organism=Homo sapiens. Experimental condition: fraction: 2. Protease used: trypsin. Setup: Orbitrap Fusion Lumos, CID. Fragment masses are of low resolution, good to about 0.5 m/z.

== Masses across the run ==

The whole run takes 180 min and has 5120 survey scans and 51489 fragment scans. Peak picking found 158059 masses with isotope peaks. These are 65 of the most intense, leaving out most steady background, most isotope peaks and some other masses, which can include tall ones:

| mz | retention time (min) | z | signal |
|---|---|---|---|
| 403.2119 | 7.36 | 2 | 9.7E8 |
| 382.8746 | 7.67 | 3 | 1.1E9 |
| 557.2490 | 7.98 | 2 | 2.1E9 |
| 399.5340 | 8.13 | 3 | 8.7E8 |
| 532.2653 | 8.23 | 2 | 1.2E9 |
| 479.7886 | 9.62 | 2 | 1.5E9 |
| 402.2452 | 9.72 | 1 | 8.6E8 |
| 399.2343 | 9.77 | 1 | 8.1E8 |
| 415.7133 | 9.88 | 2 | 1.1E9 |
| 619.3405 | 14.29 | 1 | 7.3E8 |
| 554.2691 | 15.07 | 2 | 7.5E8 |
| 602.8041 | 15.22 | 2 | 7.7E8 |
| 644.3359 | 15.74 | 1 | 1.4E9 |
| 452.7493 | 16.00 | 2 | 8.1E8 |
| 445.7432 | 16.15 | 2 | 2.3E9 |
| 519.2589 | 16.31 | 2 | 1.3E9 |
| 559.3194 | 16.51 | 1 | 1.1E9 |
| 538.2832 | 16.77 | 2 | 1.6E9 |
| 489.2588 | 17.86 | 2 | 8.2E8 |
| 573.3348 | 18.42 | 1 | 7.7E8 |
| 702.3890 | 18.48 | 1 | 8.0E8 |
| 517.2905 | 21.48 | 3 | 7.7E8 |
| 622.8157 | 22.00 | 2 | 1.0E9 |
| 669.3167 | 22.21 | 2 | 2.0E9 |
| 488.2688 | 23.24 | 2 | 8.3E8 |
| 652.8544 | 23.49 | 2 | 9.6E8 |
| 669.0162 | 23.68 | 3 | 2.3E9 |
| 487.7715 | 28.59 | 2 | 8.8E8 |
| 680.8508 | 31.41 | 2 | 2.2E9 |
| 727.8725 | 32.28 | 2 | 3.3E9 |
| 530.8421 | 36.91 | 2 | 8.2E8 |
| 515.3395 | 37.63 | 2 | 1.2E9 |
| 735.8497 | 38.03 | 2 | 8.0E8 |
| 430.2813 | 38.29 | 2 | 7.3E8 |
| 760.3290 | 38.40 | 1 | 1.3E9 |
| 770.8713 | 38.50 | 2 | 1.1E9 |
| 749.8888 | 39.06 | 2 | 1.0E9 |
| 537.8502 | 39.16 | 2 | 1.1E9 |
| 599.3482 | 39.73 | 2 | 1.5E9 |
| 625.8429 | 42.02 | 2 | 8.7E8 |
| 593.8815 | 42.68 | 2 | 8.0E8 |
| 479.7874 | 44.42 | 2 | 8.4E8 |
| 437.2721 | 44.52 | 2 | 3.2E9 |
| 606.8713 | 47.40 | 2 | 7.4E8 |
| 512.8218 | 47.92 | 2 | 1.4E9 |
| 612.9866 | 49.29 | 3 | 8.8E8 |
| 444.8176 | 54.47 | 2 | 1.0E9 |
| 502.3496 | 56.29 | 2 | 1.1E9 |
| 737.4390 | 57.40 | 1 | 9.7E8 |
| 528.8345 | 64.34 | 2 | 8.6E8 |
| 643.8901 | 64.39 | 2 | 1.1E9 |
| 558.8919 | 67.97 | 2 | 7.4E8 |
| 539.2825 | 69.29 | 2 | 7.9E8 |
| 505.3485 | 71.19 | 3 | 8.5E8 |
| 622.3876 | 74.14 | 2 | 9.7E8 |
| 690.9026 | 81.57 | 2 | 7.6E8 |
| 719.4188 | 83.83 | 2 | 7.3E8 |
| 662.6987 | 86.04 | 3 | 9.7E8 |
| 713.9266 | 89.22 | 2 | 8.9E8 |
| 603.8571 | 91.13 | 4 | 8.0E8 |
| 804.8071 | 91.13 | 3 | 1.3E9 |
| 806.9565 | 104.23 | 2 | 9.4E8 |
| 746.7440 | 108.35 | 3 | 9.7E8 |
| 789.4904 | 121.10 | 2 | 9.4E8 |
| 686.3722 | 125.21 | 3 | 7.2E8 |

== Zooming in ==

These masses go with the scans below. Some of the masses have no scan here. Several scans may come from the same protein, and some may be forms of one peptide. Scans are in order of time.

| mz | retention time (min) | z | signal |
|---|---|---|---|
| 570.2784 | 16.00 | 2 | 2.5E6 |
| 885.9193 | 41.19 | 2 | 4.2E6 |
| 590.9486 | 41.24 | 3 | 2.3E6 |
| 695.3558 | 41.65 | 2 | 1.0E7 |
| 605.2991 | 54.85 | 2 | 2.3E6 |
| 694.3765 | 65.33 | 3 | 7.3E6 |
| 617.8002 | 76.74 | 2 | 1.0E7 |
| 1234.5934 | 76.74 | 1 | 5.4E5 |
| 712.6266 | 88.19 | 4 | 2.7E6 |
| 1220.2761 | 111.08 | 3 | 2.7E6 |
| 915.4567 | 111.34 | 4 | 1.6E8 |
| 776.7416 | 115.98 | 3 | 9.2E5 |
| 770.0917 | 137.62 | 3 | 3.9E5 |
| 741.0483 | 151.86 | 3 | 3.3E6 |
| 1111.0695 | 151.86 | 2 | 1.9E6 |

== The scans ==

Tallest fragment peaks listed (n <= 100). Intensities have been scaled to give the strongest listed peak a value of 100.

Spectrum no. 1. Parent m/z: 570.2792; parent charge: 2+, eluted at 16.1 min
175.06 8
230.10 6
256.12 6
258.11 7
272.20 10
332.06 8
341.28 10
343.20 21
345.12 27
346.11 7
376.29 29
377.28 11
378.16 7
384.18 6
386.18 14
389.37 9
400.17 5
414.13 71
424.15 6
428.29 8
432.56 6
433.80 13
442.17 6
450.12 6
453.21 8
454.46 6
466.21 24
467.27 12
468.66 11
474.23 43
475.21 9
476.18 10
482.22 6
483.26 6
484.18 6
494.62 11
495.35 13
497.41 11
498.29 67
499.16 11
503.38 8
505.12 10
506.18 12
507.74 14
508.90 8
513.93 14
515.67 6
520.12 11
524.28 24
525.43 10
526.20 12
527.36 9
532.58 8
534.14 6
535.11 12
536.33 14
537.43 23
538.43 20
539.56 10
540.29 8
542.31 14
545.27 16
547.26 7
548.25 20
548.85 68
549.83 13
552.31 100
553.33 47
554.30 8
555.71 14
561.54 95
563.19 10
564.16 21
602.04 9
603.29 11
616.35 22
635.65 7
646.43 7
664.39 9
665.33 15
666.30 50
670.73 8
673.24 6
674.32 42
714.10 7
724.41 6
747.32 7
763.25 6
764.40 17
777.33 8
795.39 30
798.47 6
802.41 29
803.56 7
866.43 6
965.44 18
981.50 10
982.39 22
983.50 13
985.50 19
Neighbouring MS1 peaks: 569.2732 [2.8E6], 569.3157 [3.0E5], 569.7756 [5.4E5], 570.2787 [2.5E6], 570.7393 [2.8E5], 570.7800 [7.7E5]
Labelled peaks: y1 = 175.06, y3 = 466.21, y5 = 666.30, y6 = 795.39, b1 = 345.12, b2 = 474.23, b3 = 545.27, b4 = 674.32, b5 = 802.41, b6 = 965.44, y6-H2O = 777.33, parent-H2O++ = 561.54, b2 iso1 = 475.21, b5 iso1 = 803.56
Proposed peptide: (+229.16)-DEAEQYR
Confidence in the match: good, 95%
Protein: Splicing factor 3B subunit 1 (SF3B1, O75533)

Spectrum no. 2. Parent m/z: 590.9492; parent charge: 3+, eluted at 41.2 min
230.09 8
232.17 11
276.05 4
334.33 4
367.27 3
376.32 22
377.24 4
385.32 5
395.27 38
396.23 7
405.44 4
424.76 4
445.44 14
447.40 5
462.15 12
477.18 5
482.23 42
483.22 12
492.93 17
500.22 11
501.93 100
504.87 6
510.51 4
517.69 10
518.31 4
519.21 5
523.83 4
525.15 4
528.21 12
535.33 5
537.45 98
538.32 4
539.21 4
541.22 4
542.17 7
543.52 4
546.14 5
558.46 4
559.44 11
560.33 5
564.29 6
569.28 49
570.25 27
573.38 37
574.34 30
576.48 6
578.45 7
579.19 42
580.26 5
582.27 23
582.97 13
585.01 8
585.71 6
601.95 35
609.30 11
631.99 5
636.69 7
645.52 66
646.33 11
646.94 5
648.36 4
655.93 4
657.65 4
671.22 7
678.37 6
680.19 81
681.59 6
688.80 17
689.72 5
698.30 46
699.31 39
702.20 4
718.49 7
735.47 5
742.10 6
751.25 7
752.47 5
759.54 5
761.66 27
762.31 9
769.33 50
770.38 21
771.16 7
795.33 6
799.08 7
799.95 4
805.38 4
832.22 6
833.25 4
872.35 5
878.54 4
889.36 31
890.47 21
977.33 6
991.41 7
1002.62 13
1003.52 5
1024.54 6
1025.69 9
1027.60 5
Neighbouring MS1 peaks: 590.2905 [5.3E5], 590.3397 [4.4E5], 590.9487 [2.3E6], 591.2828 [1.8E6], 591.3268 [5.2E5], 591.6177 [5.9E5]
Labelled peaks: y2 = 232.17, y3 = 395.27, y4 = 482.23, y5 = 569.28, y6 = 698.30, y7 = 769.33, b7 = 889.36, b7++ = 445.44, b8 = 1002.62, b8++ = 501.93, b9++ = 537.45, b10++ = 601.95, b11++ = 645.52, b12++ = 688.80, y7-H2O++ = 376.32, b8-H2O++ = 492.93, y10++ or b9-H2O++ = 528.21, parent-H2O+++ = 585.01, y3 iso1 = 396.23, y4 iso1 = 483.22, b7 iso1 = 890.47, b8 iso1 = 1003.52
Proposed peptide: (+229.16)-ESAEADGLAESSYGR
Confidence in the match: firm, 99%
Protein: Microtubule cross-linking factor 2 (MTCL2, O94964)

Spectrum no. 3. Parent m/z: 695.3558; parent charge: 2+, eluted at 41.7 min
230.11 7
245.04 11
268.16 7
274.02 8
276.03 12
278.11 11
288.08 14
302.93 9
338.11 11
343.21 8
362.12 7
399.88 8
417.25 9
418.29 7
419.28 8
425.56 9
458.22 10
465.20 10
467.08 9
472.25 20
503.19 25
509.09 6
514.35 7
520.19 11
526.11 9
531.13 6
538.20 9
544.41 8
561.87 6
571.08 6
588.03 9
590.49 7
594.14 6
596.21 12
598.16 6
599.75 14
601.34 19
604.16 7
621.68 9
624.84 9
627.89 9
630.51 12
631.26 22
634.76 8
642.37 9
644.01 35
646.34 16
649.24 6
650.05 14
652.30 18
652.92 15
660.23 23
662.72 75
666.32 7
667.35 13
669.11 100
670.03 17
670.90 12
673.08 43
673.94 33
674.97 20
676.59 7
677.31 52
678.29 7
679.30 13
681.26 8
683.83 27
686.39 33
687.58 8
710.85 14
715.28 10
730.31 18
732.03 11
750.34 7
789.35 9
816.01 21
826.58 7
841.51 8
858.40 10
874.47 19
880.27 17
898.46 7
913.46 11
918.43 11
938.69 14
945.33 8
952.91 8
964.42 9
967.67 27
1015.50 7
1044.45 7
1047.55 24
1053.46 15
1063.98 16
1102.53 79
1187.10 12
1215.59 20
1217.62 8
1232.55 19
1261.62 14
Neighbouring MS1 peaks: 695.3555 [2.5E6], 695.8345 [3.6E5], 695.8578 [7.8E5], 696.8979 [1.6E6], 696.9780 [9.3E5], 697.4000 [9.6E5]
Labelled peaks: y2 = 288.08, y3 = 417.25, y5 = 660.23, y6 = 789.35, y7 = 918.43, y8 = 1047.55, b1 = 343.21, b2 = 472.25, b3 = 601.34, b4 = 730.31, b7 = 1102.53, b8 = 1215.59, parent-H2O++ = 686.39
Proposed peptide: (+229.16)-LEEENEELR
Confidence in the match: good, 95%
Protein: Microtubule cross-linking factor 2 (MTCL2, O94964)

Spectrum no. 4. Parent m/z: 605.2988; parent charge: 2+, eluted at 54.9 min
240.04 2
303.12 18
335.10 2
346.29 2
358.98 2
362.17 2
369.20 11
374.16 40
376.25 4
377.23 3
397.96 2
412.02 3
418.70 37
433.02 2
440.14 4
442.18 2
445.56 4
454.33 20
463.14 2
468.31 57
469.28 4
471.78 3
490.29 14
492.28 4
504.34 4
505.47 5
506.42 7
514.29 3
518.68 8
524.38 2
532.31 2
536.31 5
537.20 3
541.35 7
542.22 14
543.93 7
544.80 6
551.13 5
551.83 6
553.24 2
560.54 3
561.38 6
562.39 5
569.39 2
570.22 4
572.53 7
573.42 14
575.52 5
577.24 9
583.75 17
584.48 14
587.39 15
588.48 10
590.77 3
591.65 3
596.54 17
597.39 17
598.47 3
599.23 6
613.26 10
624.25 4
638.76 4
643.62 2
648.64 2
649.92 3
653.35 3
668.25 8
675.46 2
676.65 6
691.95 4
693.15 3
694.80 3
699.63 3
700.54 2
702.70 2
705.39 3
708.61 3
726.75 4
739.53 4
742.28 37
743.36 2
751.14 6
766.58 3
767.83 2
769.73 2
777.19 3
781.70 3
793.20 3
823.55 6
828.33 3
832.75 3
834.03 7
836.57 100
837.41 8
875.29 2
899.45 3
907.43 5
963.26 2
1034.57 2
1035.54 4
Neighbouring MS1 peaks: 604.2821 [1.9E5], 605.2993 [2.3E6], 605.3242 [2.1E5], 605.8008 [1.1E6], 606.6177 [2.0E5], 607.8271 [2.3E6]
Labelled peaks: y4 = 468.31, y5 = 597.39, y6 = 668.25, y8 = 836.57, y8++ = 418.70, y9 = 907.43, y9++ = 454.33, y10++ = 518.68, b2 = 303.12, b3 = 374.16, b5 = 542.22, b6 = 613.26, b7 = 742.28, b10 = 1035.54, parent-H2O++ = 596.54, y4 iso1 = 469.28, y5 iso1 = 598.47, b7 iso1 = 743.36, y8 iso1 = 837.41
Proposed peptide: (+42.01)-MEAPAAEPPVR
Confidence in the match: firm, 99%
Protein: Microtubule cross-linking factor 2 (MTCL2, O94964)

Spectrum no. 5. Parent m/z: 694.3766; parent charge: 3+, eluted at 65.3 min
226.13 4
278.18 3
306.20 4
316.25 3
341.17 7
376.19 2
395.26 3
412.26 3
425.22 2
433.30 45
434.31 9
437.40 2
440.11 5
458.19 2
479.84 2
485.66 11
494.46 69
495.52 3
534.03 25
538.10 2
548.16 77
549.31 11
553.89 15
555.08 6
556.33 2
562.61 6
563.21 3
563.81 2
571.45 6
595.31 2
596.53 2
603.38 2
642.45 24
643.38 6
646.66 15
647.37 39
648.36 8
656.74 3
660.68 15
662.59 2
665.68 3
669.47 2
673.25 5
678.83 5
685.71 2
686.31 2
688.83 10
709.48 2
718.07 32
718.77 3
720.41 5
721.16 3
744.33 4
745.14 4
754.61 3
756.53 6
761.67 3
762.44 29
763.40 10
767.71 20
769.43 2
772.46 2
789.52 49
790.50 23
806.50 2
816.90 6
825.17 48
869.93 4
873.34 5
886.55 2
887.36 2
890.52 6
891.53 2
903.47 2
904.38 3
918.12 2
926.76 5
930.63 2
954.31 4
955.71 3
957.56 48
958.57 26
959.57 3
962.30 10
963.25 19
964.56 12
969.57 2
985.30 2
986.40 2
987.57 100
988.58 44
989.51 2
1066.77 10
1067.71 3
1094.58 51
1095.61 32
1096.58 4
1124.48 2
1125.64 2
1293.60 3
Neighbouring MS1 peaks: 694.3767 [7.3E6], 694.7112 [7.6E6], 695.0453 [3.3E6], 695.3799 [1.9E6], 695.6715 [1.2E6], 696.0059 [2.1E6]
Labelled peaks: y2 = 433.30, y4 = 647.37, y5 = 762.44, y6 = 890.52, y7 = 987.57, y7++ = 494.46, y10++ = 646.66, y11++ = 720.41, b3 = 571.45, b4 = 642.45, b5 = 789.52, b6 = 886.55, b7 = 957.56, b8 = 1094.58, b10++ = 660.68, b11++ = 718.07, b12++ = 767.71, b13++ = 825.17, y7-H2O = 969.57, y8-H2O++ = 553.89, b5-NH3 = 772.46, a1 = 316.25, b8++ or y3 = 548.16, y2 iso1 = 434.31, b4 iso1 = 643.38, y4 iso1 = 648.36, y5 iso1 = 763.40, b5 iso1 = 790.50, y6 iso1 = 891.53, b7 iso1 = 958.57, y7 iso1 = 988.58, b8 iso1 = 1095.61
Proposed peptide: (+229.16)-NNLAFPAHPQDVDGK(+229.16)
Confidence in the match: firm, 99%
Protein: NHS-like protein 1 (NHSL1, Q5SYE7)

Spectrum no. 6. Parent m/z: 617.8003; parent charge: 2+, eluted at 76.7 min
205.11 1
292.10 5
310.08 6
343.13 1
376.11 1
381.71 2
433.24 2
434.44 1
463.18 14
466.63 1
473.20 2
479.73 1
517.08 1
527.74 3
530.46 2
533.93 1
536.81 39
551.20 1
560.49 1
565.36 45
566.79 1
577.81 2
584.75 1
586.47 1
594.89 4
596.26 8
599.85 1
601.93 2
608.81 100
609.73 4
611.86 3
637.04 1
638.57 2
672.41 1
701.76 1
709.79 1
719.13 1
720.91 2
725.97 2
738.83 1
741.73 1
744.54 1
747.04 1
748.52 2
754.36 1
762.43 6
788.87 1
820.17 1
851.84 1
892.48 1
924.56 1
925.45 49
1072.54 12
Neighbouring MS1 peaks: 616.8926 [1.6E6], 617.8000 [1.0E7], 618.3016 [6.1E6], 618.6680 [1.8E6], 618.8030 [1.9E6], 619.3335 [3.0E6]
Labelled peaks: y3 = 310.08, y4 = 473.20, b4 = 762.43, b5 = 925.45, b6 = 1072.54, y3-H2O = 292.10, parent-H2O++ = 608.81
Proposed peptide: (+229.16)-FQQEYFGS
Confidence in the match: firm, 99%
Protein: Active regulator of SIRT1 (RPS19BP1, Q86WX3)

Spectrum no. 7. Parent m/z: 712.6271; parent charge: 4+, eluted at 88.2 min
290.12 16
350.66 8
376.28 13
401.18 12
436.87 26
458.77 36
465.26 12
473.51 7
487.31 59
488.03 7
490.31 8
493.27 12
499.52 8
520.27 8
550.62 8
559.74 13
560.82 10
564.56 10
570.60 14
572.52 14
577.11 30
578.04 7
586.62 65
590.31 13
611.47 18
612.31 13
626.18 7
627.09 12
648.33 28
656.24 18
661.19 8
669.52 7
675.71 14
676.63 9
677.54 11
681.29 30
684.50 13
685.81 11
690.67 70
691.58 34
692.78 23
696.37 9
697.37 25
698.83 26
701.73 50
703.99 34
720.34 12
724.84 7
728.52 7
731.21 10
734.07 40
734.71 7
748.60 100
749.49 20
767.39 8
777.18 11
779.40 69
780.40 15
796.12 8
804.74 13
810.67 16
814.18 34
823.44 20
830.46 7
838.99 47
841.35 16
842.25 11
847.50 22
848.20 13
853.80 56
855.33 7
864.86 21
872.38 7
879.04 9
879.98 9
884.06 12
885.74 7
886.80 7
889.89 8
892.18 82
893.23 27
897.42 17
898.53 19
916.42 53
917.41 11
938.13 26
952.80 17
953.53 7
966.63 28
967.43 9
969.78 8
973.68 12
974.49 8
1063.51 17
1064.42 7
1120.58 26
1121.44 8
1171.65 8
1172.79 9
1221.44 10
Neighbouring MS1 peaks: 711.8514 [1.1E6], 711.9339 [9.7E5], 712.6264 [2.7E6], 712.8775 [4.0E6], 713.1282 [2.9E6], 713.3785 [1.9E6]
Labelled peaks: y2 = 290.12, y4 = 520.27, y5 = 648.33, y6 = 779.40, y7 = 916.42, y7++ = 458.77, y8 = 1063.51, y9 = 1120.58, y10 = 1221.44, y10++ = 611.47, y13++ = 734.07, y15++ = 838.99, y17++ = 938.13, b4++ = 436.87, b5 = 973.68, b5++ = 487.31, b7 = 1171.65, b7++ = 586.62, b11++ = 748.60, b12++ = 814.18, b13++ = 864.86, b15++ = 966.63, b16+++ = 690.67, b20+++ = 853.80, b21+++ = 892.18, y13-H2O++ = 724.84, y3-H2O or b3++ = 401.18, y6 iso1 = 780.40, y7 iso1 = 917.41, b5 iso1 = 974.49, y8 iso1 = 1064.42, y9 iso1 = 1121.44
Proposed peptide: (+229.16)-K(+229.16)LTATPTPLGGMTGFHMQTEDR
Confidence in the match: firm, 99%
Protein: Splicing factor 3B subunit 1 (SF3B1, O75533)

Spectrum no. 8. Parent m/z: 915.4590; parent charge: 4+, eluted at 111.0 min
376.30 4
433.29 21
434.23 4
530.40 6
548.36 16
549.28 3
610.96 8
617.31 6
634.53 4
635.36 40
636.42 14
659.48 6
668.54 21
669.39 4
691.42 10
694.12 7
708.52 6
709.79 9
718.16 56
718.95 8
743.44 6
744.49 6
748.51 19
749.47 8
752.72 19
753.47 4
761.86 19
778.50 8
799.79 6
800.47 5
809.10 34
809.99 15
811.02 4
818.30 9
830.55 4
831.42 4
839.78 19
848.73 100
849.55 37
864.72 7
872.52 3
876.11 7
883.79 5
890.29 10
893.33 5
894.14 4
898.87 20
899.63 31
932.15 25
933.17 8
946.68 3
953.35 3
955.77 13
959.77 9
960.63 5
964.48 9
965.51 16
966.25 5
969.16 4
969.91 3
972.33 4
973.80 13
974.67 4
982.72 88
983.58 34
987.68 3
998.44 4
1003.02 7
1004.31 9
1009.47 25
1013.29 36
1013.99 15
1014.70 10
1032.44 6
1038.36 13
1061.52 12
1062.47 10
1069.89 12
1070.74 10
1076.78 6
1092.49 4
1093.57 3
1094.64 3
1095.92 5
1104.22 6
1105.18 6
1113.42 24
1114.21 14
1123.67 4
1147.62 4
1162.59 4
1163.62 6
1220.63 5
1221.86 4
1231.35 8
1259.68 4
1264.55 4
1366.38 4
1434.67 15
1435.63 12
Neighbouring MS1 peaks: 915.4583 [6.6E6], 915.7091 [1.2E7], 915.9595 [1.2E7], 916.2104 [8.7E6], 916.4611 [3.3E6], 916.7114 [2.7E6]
Labelled peaks: y1 = 376.30, y2 = 433.29, y3 = 548.36, y4 = 635.36, y5 = 748.51, y7 = 998.44, y15++ = 848.73, y16++ = 898.87, y17++ = 955.77, y18++ = 1013.29, y19++ = 1069.89, y20++ = 1113.42, y21++ = 1162.59, b4 = 691.42, b5 = 778.50, b7 = 964.48, b8 = 1092.49, b11 = 1434.67, b15++ = 932.15, b16++ = 982.72, y3-H2O = 530.40, y4-H2O = 617.31, y2 iso1 = 434.23, y3 iso1 = 549.28, y4 iso1 = 636.42, y5 iso1 = 749.47, b11 iso1 = 1435.63
Proposed peptide: (+229.16)-TC(+57.02)SLSGEQQDVSIDLTPLAQSGGSSYISDGK(+229.16)
Confidence in the match: firm, 99%
Protein: Cation-independent mannose-6-phosphate receptor (IGF2R, P11717)

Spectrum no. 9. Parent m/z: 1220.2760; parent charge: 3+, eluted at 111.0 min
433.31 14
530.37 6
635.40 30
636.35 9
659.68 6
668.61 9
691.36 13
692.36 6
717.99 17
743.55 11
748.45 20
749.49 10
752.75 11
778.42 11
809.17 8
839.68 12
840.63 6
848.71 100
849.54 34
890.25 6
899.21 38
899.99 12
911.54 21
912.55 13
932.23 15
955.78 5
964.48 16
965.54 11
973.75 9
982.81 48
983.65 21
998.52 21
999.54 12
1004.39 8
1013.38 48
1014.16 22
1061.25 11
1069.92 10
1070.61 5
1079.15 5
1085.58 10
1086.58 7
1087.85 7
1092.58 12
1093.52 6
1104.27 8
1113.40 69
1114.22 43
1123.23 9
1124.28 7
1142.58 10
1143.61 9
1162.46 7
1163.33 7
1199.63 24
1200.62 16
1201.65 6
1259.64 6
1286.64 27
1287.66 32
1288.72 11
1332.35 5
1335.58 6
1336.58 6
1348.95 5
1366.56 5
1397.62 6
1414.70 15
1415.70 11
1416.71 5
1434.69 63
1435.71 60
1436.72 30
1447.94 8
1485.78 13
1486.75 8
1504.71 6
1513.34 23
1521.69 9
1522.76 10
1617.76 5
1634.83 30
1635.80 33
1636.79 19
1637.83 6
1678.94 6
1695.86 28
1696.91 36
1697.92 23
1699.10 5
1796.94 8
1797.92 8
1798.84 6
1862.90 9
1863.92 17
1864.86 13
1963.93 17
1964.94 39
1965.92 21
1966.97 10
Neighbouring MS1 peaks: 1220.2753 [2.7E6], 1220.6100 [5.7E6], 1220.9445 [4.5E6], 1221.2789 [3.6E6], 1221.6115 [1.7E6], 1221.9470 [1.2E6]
Same neutral mass as scan 8, in a different charge state and at about the same time. The peaks in common include scan 8's y5, y7, y15++, y16++, y17++, y18++, y19++ and y20++.
Labelled peaks: y2 = 433.31, y4 = 635.40, y5 = 748.45, y6 = 911.54, y7 = 998.52, y8 = 1085.58, y9 = 1142.58, y10 = 1199.63, y11 = 1286.64, y12 = 1414.70, y13 = 1485.78, y13++ = 743.55, y15 = 1695.86, y15++ = 848.71, y16 = 1796.94, y16++ = 899.21, y17++ = 955.78, y18++ = 1013.38, y19++ = 1069.92, y20++ = 1113.40, b4 = 691.36, b5 = 778.42, b7 = 964.48, b8 = 1092.58, b10 = 1335.58, b11 = 1434.69, b11++ = 717.99, b12 = 1521.69, b13 = 1634.83, b15 = 1862.90, b15++ = 932.23, b16 = 1963.93, b16++ = 982.81, b18++ = 1087.85, b19++ = 1123.23, b23++ = 1287.66, y3-H2O = 530.37, y12-NH3 = 1397.62, y15-NH3 = 1678.94, y15-H2O++ = 839.68, y20-H2O++ = 1104.27, b12-NH3 = 1504.71, b13-NH3 = 1617.76, y4 iso1 = 636.35, b4 iso1 = 692.36, y5 iso1 = 749.49, y6 iso1 = 912.55, b7 iso1 = 965.54, y7 iso1 = 999.54, y8 iso1 = 1086.58, b8 iso1 = 1093.52, y9 iso1 = 1143.61, y10 iso1 = 1200.62, b10 iso1 = 1336.58, y12 iso1 = 1415.70, b11 iso1 = 1435.71, y13 iso1 = 1486.75, b12 iso1 = 1522.76, b13 iso1 = 1635.80, y15 iso1 = 1696.91, y16 iso1 = 1797.92
Proposed peptide: (+229.16)-TC(+57.02)SLSGEQQDVSIDLTPLAQSGGSSYISDGK(+229.16)
Confidence in the match: firm, 99%
Protein: Cation-independent mannose-6-phosphate receptor (IGF2R, P11717)

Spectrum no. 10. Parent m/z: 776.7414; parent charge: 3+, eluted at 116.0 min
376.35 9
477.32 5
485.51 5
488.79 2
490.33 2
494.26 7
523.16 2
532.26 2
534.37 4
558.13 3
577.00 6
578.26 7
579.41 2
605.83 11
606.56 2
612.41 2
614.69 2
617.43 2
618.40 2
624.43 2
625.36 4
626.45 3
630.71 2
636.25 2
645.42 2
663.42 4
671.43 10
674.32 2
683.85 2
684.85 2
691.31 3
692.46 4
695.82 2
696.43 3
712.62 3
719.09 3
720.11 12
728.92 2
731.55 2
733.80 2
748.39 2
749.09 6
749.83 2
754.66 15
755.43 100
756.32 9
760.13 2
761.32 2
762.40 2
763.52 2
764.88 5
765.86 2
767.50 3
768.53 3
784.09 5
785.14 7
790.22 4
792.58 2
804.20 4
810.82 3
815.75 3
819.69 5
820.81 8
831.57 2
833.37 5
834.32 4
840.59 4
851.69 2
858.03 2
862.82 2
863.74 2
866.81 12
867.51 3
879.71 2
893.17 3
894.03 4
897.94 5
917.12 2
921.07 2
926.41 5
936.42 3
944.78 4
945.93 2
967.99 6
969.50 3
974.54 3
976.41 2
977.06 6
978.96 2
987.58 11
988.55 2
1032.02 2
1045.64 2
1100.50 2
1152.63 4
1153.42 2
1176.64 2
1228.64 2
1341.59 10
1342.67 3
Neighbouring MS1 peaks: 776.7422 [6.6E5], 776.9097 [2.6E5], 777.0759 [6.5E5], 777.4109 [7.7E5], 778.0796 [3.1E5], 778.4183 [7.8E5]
Labelled peaks: y1 = 376.35, y2 = 477.32, y3 = 534.37, y4 = 663.42, y7 = 987.58, y9++ = 624.43, b8 = 1228.64, b9 = 1341.59, b9++ = 671.43, b10++ = 720.11, y4-H2O = 645.42, b8-H2O++ = 605.83, y7 iso1 = 988.55, b9 iso1 = 1342.67
Proposed peptide: (+229.16)-LMMC(+57.02)QSTFLPQVEGTK(+229.16)
Confidence in the match: firm, 99%
Protein: Mediator of RNA polymerase II transcription subunit 13-like (MED13L, Q71F56)

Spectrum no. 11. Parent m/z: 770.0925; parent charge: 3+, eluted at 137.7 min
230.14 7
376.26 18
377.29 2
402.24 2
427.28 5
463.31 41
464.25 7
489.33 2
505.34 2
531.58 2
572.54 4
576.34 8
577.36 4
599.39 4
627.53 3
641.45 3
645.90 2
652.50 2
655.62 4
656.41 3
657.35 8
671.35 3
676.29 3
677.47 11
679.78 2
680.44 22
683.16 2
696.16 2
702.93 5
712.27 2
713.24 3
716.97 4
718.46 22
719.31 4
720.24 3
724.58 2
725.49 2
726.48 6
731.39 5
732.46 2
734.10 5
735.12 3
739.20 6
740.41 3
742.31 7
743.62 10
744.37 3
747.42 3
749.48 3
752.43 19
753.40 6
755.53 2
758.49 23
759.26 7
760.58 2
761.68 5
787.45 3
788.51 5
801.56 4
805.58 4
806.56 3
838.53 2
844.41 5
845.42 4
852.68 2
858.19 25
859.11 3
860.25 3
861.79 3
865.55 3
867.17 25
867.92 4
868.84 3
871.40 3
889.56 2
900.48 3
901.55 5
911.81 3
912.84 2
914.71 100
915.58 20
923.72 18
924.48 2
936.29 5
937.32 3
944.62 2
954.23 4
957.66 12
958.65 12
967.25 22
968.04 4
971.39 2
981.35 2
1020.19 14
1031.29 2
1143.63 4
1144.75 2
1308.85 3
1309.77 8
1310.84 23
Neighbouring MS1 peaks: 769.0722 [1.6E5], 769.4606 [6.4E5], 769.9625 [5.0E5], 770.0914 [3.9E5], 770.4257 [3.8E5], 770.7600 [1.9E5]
Labelled peaks: y1 = 376.26, y2 = 463.31, y3 = 576.34, y4 = 677.47, y5 = 805.58, y14++ = 889.56, b4 = 731.39, b5 = 844.41, b6 = 957.66, b8 = 1143.63, b11++ = 752.43, b13++ = 867.17, b14++ = 923.72, b15++ = 967.25, y5-H2O = 787.45, y5-NH3 = 788.51, y6-NH3 = 901.55, b11-H2O++ = 743.62, b13-H2O++ = 858.19, b14-H2O++ = 914.71, y1 iso1 = 377.29, y2 iso1 = 464.25, y3 iso1 = 577.36, b4 iso1 = 732.46, b8 iso1 = 1144.75
Proposed peptide: (+229.16)-DWSILLGEC(+57.02)SLQTISK(+229.16)
Confidence in the match: good, 90%
Protein: Mediator of RNA polymerase II transcription subunit 13-like (MED13L, Q71F56)

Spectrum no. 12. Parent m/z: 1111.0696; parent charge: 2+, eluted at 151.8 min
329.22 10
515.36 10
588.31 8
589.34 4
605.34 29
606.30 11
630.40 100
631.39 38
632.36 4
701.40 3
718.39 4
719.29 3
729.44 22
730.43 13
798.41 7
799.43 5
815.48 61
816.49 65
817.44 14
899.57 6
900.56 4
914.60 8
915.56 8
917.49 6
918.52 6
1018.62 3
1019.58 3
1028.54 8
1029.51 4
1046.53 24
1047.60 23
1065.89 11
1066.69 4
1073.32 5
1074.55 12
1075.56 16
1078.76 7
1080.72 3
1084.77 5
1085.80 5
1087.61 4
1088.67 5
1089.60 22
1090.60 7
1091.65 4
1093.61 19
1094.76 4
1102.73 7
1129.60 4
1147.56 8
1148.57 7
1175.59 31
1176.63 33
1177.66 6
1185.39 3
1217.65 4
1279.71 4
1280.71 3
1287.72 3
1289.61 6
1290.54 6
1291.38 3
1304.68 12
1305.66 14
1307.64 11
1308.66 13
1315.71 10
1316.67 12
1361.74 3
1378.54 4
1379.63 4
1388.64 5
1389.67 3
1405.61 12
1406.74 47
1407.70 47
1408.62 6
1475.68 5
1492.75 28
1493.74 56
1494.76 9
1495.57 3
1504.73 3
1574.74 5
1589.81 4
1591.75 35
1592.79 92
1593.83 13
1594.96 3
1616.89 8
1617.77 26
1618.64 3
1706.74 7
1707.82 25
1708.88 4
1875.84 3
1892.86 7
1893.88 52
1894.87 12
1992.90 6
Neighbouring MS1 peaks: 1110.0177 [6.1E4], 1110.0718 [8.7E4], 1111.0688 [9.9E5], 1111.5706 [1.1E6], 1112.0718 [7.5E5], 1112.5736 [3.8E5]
Labelled peaks: y4 = 605.34, y5 = 718.39, y6 = 815.48, y7 = 914.60, y8 = 1074.55, y9 = 1175.59, y10 = 1304.68, y11 = 1405.61, y12 = 1492.75, y13 = 1591.75, y15 = 1892.86, b1 = 329.22, b2 = 515.36, b3 = 630.40, b4 = 729.44, b5 = 816.49, b6 = 917.49, b7 = 1046.53, b8 = 1147.56, b9 = 1307.64, b10 = 1406.74, b12 = 1616.89, y10-NH3 = 1287.72, y13-NH3 = 1574.74, y15-NH3 = 1875.84, b6-H2O = 899.57, b7-H2O = 1028.54, b8-H2O = 1129.60, b9-H2O = 1289.61, a7 = 1018.62, a9 = 1279.71, y4-NH3 or y9++ = 588.31, y4 iso1 = 606.30, b3 iso1 = 631.39, b4 iso1 = 730.43, b5 iso1 = 817.44, b6-H2O iso1 = 900.56, b9-H2O iso1 = 1290.54, b10 iso1 = 1407.70
Proposed peptide: (+229.16)-VWDVSTETC(+57.02)VPLPWFR
Confidence in the match: firm, 99%
Protein: Aladin (AAAS, Q9NRG9)

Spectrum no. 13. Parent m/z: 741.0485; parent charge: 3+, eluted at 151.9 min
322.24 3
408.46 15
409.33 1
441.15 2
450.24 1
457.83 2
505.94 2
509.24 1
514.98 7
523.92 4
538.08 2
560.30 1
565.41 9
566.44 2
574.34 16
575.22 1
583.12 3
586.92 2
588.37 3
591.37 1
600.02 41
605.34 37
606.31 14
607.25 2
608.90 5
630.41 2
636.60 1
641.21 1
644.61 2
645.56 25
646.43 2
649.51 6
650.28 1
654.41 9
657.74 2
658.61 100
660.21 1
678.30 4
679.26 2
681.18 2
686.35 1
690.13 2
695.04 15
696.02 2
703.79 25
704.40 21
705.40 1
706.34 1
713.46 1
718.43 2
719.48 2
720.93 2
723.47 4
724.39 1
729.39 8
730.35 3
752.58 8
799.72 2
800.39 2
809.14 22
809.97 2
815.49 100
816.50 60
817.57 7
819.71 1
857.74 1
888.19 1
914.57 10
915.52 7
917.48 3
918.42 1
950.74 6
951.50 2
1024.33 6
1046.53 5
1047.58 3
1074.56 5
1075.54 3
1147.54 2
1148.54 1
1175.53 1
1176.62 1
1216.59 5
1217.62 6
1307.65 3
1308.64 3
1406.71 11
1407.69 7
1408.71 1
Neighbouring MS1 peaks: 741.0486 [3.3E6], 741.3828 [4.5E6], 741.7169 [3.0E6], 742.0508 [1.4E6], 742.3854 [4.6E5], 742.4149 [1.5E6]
Same neutral mass as scan 12, in a different charge state and at about the same time. Shared peaks include that scan's b8, b9, b10, y4, y5, y6, y7 and y8.
Labelled peaks: y2 = 322.24, y4 = 605.34, y5 = 718.43, y6 = 815.49, y6++ = 408.46, y7 = 914.57, y7++ = 457.83, y8 = 1074.56, b3 = 630.41, b4 = 729.39, b6 = 917.48, b7 = 1046.53, b8 = 1147.54, b8++ = 574.34, b9 = 1307.65, b9++ = 654.41, b10 = 1406.71, b11++ = 752.58, b12++ = 809.14, b14++ = 950.74, b8-H2O++ = 565.41, b9-H2O++ = 645.56, b10-H2O++ or y11-NH3++ = 695.04, b10++ or y11++ = 703.79, y4 iso1 = 606.31, b4 iso1 = 730.35, y7 iso1 = 915.52, b6 iso1 = 918.42, b7 iso1 = 1047.58, y8 iso1 = 1075.54, b8 iso1 = 1148.54, b10 iso1 = 1407.69
Proposed peptide: (+229.16)-VWDVSTETC(+57.02)VPLPWFR
Confidence in the match: firm, 99%
Protein: Aladin (AAAS, Q9NRG9)

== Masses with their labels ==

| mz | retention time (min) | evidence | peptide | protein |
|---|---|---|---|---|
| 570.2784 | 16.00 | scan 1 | (+229.16)-DEAEQYR | SF3B1 |
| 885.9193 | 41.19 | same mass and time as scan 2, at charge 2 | (+229.16)-ESAEADGLAESSYGR | MTCL2 |
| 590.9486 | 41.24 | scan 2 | (+229.16)-ESAEADGLAESSYGR | MTCL2 |
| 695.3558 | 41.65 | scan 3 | (+229.16)-LEEENEELR | MTCL2 |
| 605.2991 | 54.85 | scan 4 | (+42.01)-MEAPAAEPPVR | MTCL2 |
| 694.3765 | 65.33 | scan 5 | (+229.16)-NNLAFPAHPQDVDGK(+229.16) | NHSL1 |
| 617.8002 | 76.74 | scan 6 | (+229.16)-FQQEYFGS | RPS19BP1 |
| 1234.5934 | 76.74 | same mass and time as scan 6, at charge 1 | (+229.16)-FQQEYFGS | RPS19BP1 |
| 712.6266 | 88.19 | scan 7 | (+229.16)-K(+229.16)LTATPTPLGGMTGFHMQTEDR | SF3B1 |
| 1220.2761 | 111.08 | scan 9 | (+229.16)-TC(+57.02)SLSGEQQDVSIDLTPLAQSGGSSYISDGK(+229.16) | IGF2R |
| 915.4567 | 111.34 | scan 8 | (+229.16)-TC(+57.02)SLSGEQQDVSIDLTPLAQSGGSSYISDGK(+229.16) | IGF2R |
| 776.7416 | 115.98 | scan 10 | (+229.16)-LMMC(+57.02)QSTFLPQVEGTK(+229.16) | MED13L |
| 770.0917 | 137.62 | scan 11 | (+229.16)-DWSILLGEC(+57.02)SLQTISK(+229.16) | MED13L |
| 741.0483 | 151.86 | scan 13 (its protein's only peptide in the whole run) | (+229.16)-VWDVSTETC(+57.02)VPLPWFR | AAAS (rests on one peptide) |
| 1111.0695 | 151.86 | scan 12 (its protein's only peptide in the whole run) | (+229.16)-VWDVSTETC(+57.02)VPLPWFR | AAAS (rests on one peptide) |

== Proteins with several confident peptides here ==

- Scans 1 and 7: 2 peptides of Splicing factor 3B subunit 1 (SF3B1, O75533). These scans cover residues 430-451 and 859-865 of its 1304 residues.
- Scans 2, 3 and 4: 3 peptides of Microtubule cross-linking factor 2 (MTCL2, O94964). These scans cover residues 1-11, 327-335 and 1289-1303 of its 1661 residues.
- Scans 10 and 11: 2 peptides of Mediator of RNA polymerase II transcription subunit 13-like (MED13L, Q71F56). These scans cover residues 1201-1216 and 1911-1926 of its 2210 residues.